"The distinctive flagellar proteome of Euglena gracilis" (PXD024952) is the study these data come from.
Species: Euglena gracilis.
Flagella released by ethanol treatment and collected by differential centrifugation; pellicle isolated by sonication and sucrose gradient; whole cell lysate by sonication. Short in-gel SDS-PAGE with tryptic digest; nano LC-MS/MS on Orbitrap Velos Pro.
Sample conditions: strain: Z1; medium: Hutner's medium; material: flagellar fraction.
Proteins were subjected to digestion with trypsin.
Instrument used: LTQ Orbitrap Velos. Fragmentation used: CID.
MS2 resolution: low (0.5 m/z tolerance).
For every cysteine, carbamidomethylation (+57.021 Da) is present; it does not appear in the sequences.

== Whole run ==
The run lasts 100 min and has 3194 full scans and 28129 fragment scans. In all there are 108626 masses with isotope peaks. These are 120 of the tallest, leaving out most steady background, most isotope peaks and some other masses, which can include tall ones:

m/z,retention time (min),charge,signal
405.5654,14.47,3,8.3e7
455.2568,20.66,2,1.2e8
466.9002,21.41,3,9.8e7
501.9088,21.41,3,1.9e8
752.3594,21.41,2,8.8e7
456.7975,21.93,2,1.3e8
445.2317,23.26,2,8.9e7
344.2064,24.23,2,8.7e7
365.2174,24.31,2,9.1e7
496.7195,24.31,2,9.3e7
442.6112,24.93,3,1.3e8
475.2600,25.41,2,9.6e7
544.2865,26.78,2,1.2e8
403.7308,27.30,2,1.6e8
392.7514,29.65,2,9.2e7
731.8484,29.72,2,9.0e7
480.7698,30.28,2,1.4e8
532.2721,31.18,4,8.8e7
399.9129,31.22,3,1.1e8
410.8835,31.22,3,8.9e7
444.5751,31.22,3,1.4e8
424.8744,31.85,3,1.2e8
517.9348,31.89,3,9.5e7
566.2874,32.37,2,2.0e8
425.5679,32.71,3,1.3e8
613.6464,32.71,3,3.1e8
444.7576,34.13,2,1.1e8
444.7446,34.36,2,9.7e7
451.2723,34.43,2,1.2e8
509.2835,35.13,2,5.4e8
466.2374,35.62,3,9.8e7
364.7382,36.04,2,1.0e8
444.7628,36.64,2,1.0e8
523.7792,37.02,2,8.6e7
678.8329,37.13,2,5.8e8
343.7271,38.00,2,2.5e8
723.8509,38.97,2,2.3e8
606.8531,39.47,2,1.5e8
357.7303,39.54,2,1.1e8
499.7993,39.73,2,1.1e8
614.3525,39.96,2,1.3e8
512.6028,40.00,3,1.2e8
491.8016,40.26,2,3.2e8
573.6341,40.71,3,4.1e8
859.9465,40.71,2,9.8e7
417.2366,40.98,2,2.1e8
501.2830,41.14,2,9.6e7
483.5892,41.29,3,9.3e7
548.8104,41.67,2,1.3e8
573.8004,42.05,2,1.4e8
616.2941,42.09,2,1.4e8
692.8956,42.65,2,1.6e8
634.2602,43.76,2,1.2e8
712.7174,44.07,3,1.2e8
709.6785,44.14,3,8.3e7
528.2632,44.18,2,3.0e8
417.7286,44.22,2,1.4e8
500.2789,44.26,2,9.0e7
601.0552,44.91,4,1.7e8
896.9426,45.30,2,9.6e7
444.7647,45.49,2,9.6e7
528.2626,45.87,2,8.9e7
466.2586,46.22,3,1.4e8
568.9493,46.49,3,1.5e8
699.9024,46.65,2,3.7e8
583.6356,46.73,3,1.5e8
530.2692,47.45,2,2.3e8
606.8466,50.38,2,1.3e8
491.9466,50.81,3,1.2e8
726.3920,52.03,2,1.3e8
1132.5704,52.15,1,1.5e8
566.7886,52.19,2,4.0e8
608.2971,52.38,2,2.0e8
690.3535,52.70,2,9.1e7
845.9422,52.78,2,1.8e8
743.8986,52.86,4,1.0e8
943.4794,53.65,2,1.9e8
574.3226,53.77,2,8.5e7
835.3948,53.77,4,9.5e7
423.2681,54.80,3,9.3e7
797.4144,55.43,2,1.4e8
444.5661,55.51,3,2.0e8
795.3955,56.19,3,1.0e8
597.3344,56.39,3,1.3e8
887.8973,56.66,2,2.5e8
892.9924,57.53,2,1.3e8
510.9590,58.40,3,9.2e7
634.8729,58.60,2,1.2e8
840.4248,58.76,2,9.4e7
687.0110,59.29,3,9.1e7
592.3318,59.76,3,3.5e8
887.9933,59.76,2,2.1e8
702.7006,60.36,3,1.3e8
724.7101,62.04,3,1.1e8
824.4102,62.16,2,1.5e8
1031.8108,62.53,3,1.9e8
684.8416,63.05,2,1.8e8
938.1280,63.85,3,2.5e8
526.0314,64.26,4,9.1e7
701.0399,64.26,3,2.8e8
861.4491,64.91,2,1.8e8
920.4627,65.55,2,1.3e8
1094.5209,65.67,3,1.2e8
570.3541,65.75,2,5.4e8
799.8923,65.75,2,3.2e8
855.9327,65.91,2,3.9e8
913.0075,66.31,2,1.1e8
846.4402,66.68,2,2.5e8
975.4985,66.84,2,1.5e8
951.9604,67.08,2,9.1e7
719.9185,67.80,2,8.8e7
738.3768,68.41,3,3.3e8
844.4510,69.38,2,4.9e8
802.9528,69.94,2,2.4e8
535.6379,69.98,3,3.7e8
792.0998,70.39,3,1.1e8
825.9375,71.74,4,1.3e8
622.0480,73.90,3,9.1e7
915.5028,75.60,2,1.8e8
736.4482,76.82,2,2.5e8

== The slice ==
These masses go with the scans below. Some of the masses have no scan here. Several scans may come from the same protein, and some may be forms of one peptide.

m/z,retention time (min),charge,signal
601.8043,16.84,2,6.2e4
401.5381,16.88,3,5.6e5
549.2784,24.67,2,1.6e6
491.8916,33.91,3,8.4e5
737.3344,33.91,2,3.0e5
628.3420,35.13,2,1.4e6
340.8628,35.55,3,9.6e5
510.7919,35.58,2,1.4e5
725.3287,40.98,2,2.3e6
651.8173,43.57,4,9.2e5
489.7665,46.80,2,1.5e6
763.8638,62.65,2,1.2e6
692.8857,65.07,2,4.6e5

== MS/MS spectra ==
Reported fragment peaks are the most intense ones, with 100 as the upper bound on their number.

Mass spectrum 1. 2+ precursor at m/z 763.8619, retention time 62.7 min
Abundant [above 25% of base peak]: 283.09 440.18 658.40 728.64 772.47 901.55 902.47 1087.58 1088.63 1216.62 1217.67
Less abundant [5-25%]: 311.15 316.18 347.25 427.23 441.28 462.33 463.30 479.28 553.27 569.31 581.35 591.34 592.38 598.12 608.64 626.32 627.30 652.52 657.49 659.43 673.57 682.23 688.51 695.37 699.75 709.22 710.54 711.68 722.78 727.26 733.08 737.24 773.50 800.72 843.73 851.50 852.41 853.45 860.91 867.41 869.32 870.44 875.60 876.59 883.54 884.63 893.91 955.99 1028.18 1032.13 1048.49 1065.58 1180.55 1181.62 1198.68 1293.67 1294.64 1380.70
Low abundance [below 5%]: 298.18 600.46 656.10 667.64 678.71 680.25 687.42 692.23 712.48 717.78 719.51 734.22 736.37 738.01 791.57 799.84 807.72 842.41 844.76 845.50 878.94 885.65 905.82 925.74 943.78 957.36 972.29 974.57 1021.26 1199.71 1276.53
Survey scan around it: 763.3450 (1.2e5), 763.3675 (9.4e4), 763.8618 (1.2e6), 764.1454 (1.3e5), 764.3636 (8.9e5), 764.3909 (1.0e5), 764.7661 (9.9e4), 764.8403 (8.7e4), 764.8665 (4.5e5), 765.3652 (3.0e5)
Peaks accounted for:
| m/z | ion |
|---|---|
| 347.25 | y3 |
| 462.33 | y4 |
| 658.40 | y6 |
| 772.47 | y7 |
| 901.55 | y8 |
| 1087.58 | y9 |
| 1216.62 | y10 |
| 311.15 | b2 |
| 440.18 | b3 |
| 626.32 | b4 |
| 869.32 | b6 |
| 1065.58 | b8 |
| 1180.55 | b9 |
| 1293.67 | b10 |
| 1380.70 | b11 |
| 883.54 | y8-18 |
| 1198.68 | y10-18 |
| 737.24 | b5-18 |
| 852.41 | b6-17 |
| 1048.49 | b8-17 |
| 1276.53 | b10-17 |
| 283.09 | a2 |
| 727.26 | a5 |
| 441.28 | b3+i |
| 627.30 | b4+i |
| 659.43 | y6+i |
| 773.50 | y7+i |
| 853.45 | b6-17+i |
| 870.44 | b6+i |
| 902.47 | y8+i |
| 1088.63 | y9+i |
| 1181.62 | b9+i |
| 1199.71 | y10-18+i |
| 1217.67 | y10+i |
| 1294.64 | b10+i |
Leading candidate: YFEWENPVDLSK (confident)
Source protein: methionine adenosyltransferase (MATX, D7PVZ2, Euglena gracilis)

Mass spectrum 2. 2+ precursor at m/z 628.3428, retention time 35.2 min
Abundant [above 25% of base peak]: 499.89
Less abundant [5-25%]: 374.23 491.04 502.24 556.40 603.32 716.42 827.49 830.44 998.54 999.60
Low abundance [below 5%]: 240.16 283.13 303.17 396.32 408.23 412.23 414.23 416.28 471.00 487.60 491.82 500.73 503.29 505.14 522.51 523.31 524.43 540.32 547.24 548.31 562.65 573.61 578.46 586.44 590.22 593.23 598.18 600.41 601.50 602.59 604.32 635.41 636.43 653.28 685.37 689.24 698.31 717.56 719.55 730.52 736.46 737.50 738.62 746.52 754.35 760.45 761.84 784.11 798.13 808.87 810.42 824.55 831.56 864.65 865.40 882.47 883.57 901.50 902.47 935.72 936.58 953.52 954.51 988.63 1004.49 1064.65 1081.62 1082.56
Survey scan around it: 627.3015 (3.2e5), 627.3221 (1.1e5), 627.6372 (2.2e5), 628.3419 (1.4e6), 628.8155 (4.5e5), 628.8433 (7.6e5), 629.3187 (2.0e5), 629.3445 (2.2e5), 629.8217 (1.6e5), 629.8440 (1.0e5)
Peaks accounted for:
| m/z | ion |
|---|---|
| 303.17 | y2 |
| 374.23 | y3 |
| 502.24 | y4 |
| 603.32 | y5 |
| 716.42 | y6 |
| 830.44 | y7 |
| 998.54 | y9 |
| 499.89 | y9(2+) |
| 556.40 | y10(2+) |
| 653.28 | b7 |
| 754.35 | b8 |
| 882.47 | b9 |
| 1081.62 | b11 |
| 491.04 | y9-18(2+) |
| 240.16 | b3-18 |
| 523.31 | b6-17 |
| 636.43 | b7-17 |
| 737.50 | b8-17 |
| 524.43 | b6-17+i |
| 604.32 | y5+i |
| 717.56 | y6+i |
| 738.62 | b8-17+i |
| 831.56 | y7+i |
| 999.60 | y9+i |
| 1082.56 | b11+i |
Leading candidate: GSLPANLTQAQR (confident)
Source protein: 6-phosphogluconate dehydrogenase, decarboxylating (gnd, B2NIV9, Euglena gracilis)

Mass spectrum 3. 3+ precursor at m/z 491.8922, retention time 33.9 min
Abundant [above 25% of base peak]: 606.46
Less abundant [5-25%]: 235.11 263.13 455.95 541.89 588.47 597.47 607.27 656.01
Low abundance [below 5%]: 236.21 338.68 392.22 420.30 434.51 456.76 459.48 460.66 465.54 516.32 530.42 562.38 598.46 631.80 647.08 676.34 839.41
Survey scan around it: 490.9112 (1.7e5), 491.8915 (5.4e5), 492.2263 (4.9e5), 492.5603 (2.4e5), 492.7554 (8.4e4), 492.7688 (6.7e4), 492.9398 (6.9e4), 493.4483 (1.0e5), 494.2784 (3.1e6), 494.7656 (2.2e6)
Peaks accounted for:
| m/z | ion |
|---|---|
| 839.41 | y6 |
| 420.30 | y6(2+) |
| 455.95 | y7(2+) |
| 541.89 | y9(2+) |
| 606.46 | y10(2+) |
| 656.01 | y11(2+) |
| 263.13 | b2 |
| 392.22 | b3 |
| 597.47 | y10-18(2+) |
| 235.11 | a2 |
Leading candidate: YVETAAYCHFGR (confident)
Source protein: methionine adenosyltransferase (MATX, D7PVZ2, Euglena gracilis)

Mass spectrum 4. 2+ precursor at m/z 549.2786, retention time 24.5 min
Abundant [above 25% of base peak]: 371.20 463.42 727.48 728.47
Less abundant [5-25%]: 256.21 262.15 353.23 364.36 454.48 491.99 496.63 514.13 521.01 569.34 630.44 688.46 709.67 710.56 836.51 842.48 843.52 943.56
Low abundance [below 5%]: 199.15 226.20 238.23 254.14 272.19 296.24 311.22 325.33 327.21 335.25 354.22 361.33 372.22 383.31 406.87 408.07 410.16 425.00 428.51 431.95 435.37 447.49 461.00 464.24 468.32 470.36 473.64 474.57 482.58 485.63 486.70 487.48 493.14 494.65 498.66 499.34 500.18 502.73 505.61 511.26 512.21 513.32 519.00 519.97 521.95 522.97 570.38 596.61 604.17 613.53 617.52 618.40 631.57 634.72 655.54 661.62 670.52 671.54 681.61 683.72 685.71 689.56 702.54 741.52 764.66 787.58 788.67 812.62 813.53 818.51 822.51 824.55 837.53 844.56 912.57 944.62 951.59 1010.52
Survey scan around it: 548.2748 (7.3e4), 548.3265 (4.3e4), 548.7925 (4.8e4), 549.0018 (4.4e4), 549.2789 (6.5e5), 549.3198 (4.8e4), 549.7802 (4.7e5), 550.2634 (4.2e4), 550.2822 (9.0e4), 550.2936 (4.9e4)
Peaks accounted for:
| m/z | ion |
|---|---|
| 262.15 | y2 |
| 361.33 | y3 |
| 630.44 | y6 |
| 727.48 | y7 |
| 364.36 | y7(2+) |
| 842.48 | y8 |
| 943.56 | y9 |
| 256.21 | b3 |
| 371.20 | b4 |
| 468.32 | b5 |
| 569.34 | b6 |
| 836.51 | b9 |
| 951.59 | b10 |
| 824.55 | y8-18 |
| 463.42 | y9-18(2+) |
| 238.23 | b3-18 |
| 353.23 | b4-18 |
| 354.22 | b4-18+i |
| 372.22 | b4+i |
| 570.38 | b6+i |
| 631.57 | y6+i |
| 728.47 | y7+i |
| 837.53 | b9+i |
| 843.52 | y8+i |
| 944.62 | y9+i |
Leading candidate: GPTDPTPAVDK (confident)
Source protein: 6-phosphogluconate dehydrogenase, decarboxylating (gnd, B2NIV9, Euglena gracilis)

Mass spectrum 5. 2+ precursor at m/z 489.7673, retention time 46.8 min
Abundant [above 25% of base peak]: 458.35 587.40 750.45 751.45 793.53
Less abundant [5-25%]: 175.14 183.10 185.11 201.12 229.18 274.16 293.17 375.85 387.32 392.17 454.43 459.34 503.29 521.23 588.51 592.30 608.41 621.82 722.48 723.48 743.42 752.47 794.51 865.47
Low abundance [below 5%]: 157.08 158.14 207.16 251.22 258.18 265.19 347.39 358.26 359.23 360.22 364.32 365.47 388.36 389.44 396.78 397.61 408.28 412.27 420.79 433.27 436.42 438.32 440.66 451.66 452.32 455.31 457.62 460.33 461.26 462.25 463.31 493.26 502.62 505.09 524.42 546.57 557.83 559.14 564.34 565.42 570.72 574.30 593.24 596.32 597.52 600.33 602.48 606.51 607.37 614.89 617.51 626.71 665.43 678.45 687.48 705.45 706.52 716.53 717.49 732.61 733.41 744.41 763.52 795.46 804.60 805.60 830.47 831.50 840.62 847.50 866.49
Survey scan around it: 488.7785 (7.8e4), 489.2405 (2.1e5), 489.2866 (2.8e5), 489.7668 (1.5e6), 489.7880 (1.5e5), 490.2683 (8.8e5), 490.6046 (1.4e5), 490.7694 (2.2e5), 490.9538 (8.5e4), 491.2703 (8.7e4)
Peaks accounted for:
| m/z | ion |
|---|---|
| 175.14 | y1 |
| 274.16 | y2 |
| 387.32 | y3 |
| 458.35 | y4 |
| 587.40 | y5 |
| 750.45 | y6 |
| 375.85 | y6(2+) |
| 865.47 | y7 |
| 229.18 | b2 |
| 392.17 | b3 |
| 521.23 | b4 |
| 592.30 | b5 |
| 705.45 | b6 |
| 733.41 | y6-17 |
| 847.50 | y7-18 |
| 503.29 | b4-18 |
| 574.30 | b5-18 |
| 201.12 | a2 |
| 388.36 | y3+i |
| 459.34 | y4+i |
| 588.51 | y5+i |
| 593.24 | b5+i |
| 751.45 | y6+i |
| 866.49 | y7+i |
Leading candidate: LDYEAIVR (confident)
Source protein: methionine adenosyltransferase (MATX, D7PVZ2, Euglena gracilis)

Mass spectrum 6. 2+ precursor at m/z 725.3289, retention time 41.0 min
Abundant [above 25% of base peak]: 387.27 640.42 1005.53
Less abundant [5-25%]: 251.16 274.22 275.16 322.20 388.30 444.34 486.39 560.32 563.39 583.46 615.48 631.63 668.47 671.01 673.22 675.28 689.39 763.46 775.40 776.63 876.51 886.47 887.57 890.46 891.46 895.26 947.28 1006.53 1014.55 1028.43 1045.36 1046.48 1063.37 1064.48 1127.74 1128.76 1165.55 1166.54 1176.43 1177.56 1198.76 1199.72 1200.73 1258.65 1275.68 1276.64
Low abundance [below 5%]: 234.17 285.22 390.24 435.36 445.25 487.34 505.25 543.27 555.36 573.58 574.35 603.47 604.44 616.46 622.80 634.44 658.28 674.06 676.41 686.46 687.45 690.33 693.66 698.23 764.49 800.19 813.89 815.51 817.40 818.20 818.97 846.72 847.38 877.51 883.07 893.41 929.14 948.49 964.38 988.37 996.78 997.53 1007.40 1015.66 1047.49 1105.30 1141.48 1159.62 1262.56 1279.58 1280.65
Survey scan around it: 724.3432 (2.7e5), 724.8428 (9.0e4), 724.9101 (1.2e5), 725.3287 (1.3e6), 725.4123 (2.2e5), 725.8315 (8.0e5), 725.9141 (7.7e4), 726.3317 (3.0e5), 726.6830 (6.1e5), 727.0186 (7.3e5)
Peaks accounted for:
| m/z | ion |
|---|---|
| 274.22 | y2 |
| 387.27 | y3 |
| 486.39 | y4 |
| 615.48 | y5 |
| 775.40 | y6 |
| 890.46 | y7 |
| 1005.53 | y8 |
| 1165.55 | y9 |
| 583.46 | y9(2+) |
| 1279.58 | y10 |
| 640.42 | y10(2+) |
| 285.22 | b3 |
| 445.25 | b4 |
| 560.32 | b5 |
| 675.28 | b6 |
| 964.38 | b8 |
| 1063.37 | b9 |
| 1176.43 | b10 |
| 1275.68 | b11 |
| 1262.56 | y10-17 |
| 543.27 | b5-17 |
| 658.28 | b6-17 |
| 818.20 | b7-17 |
| 947.28 | b8-17 |
| 1045.36 | b9-18 |
| 1046.48 | b9-17 |
| 487.34 | y4+i |
| 616.46 | y5+i |
| 676.41 | b6+i |
| 891.46 | y7+i |
| 1006.53 | y8+i |
| 1047.49 | b9-17+i |
| 1064.48 | b9+i |
| 1166.54 | y9+i |
| 1177.56 | b10+i |
| 1276.64 | b11+i |
| 1280.65 | y10+i |
Leading candidate: GLNCDDCEVLVR (confident)
Source protein: methionine adenosyltransferase (MATX, D7PVZ2, Euglena gracilis)

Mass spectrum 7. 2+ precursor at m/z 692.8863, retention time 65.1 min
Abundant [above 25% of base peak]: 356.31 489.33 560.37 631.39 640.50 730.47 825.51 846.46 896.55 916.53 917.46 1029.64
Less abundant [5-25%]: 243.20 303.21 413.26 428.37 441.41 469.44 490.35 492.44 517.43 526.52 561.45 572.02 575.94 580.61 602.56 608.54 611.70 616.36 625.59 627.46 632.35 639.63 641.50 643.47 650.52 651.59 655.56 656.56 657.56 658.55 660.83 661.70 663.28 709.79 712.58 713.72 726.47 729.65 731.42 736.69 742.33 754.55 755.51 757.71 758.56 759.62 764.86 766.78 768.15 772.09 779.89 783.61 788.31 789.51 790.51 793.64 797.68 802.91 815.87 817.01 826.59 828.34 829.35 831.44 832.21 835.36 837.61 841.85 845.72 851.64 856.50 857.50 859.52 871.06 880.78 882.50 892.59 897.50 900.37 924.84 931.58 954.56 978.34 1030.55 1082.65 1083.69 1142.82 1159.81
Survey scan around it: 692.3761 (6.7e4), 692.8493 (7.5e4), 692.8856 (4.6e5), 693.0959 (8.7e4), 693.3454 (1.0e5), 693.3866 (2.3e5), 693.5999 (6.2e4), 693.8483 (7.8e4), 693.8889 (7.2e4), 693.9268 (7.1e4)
Peaks accounted for:
| m/z | ion |
|---|---|
| 303.21 | y3 |
| 560.37 | y5 |
| 916.53 | y8 |
| 1029.64 | y9 |
| 657.56 | y12(2+) |
| 356.31 | b4 |
| 469.44 | b5 |
| 825.51 | b8 |
| 1082.65 | b10 |
| 441.41 | a5 or y4-18 |
| 561.45 | y5+i |
| 826.59 | b8+i |
| 917.46 | y8+i |
| 1030.55 | y9+i |
| 1083.69 | b10+i |
Leading candidate: AIGNIAERTRGNL (leaning)
Source protein: 6-phosphogluconate dehydrogenase, decarboxylating (gnd, B2NIV9, Euglena gracilis), if the peptide is right

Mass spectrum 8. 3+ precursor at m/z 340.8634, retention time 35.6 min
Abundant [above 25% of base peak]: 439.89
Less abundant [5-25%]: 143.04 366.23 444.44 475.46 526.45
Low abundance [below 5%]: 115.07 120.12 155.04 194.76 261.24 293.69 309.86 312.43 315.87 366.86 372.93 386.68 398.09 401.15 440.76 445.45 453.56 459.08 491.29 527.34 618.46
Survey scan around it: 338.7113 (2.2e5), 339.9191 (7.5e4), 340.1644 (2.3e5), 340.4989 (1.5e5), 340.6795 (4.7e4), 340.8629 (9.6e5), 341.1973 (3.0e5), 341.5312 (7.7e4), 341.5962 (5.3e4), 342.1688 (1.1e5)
Peaks accounted for:
| m/z | ion |
|---|---|
| 194.76 | y3(2+) |
| 618.46 | y5 |
| 309.86 | y5(2+) |
| 366.23 | y6(2+) |
| 439.89 | y7(2+) |
| 293.69 | y7(3+) |
| 475.46 | y8(2+) |
| 143.04 | b2 |
| 115.07 | a2 |
Leading candidate: AAFLDDIKK (confident)
Source protein: 6-phosphogluconate dehydrogenase, decarboxylating (gnd, B2NIV9, Euglena gracilis)

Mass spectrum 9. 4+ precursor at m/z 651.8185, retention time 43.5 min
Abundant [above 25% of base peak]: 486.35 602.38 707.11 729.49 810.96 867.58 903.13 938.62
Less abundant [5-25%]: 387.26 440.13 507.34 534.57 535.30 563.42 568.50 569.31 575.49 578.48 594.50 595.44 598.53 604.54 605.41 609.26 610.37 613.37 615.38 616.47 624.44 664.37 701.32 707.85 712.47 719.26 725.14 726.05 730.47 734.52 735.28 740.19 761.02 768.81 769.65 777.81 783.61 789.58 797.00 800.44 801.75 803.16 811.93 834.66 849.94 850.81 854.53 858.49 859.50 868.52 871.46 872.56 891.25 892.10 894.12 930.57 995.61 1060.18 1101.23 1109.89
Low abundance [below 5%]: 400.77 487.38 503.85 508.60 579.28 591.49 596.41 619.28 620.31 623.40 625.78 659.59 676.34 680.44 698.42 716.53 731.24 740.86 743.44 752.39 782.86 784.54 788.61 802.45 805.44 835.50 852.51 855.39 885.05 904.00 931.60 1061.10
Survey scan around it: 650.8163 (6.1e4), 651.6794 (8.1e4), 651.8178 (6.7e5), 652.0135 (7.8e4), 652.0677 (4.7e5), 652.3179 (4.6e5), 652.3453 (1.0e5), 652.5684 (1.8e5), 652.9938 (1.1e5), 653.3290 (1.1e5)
Peaks accounted for: no ion series assigned
Leading candidate: not identified

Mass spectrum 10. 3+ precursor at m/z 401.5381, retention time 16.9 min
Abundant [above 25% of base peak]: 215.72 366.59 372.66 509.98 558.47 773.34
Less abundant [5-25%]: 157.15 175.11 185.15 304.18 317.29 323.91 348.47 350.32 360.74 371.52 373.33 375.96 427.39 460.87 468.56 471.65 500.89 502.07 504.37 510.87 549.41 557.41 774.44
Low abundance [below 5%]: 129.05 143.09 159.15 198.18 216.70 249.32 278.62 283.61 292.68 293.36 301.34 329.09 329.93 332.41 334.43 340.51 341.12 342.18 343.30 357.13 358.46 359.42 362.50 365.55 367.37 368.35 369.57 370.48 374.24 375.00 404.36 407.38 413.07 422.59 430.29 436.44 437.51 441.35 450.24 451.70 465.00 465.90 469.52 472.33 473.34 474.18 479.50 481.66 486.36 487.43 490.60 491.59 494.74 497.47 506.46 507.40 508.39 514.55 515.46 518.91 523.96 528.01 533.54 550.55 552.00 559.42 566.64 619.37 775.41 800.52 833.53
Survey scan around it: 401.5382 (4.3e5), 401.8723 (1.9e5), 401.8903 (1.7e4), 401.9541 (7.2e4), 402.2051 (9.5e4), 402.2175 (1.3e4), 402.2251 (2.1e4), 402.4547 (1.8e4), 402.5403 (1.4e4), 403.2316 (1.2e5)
Peaks accounted for:
| m/z | ion |
|---|---|
| 175.11 | y1 |
| 304.18 | y2 |
| 504.37 | y4 |
| 619.37 | y5 |
| 509.98 | y9(2+) |
| 558.47 | y10(2+) |
| 372.66 | y10(3+) |
| 185.15 | b2 |
| 350.32 | b7(2+) |
| 500.89 | y9-18(2+) |
| 549.41 | y10-18(2+) |
Leading candidate: SPGKVDDTVER (confident)
Source protein: 6-phosphogluconate dehydrogenase, decarboxylating (gnd, B2NIV9, Euglena gracilis)

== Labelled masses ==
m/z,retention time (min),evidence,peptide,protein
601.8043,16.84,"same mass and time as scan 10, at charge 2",SPGKVDDTVER,gnd
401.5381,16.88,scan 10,SPGKVDDTVER,gnd
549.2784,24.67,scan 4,GPTDPTPAVDK,gnd
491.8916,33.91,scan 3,YVETAAYCHFGR,MATX
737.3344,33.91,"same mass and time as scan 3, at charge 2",YVETAAYCHFGR,MATX
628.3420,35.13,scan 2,GSLPANLTQAQR,gnd
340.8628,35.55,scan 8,AAFLDDIKK,gnd
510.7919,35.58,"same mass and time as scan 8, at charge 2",AAFLDDIKK,gnd
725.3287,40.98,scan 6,GLNCDDCEVLVR,MATX
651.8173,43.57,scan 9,not assigned,-
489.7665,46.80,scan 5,LDYEAIVR,MATX
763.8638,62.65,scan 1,YFEWENPVDLSK,MATX
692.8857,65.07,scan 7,AIGNIAERTRGNL (uncertain),"gnd, if the peptide is right"

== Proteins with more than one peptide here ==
- Scans 1, 3, 5 and 6: 4 peptides of methionine adenosyltransferase (MATX, D7PVZ2, Euglena gracilis). These scans cover residues 76-83, 105-116, 413-424 and 434-445 of its 471 residues.
- Scans 2, 4, 8 and 10: 4 peptides of 6-phosphogluconate dehydrogenase, decarboxylating (gnd, B2NIV9, Euglena gracilis). These scans cover residues 34-44, 308-318, 372-380 and 438-449 of its 488 residues. Scan 7 may belong here too.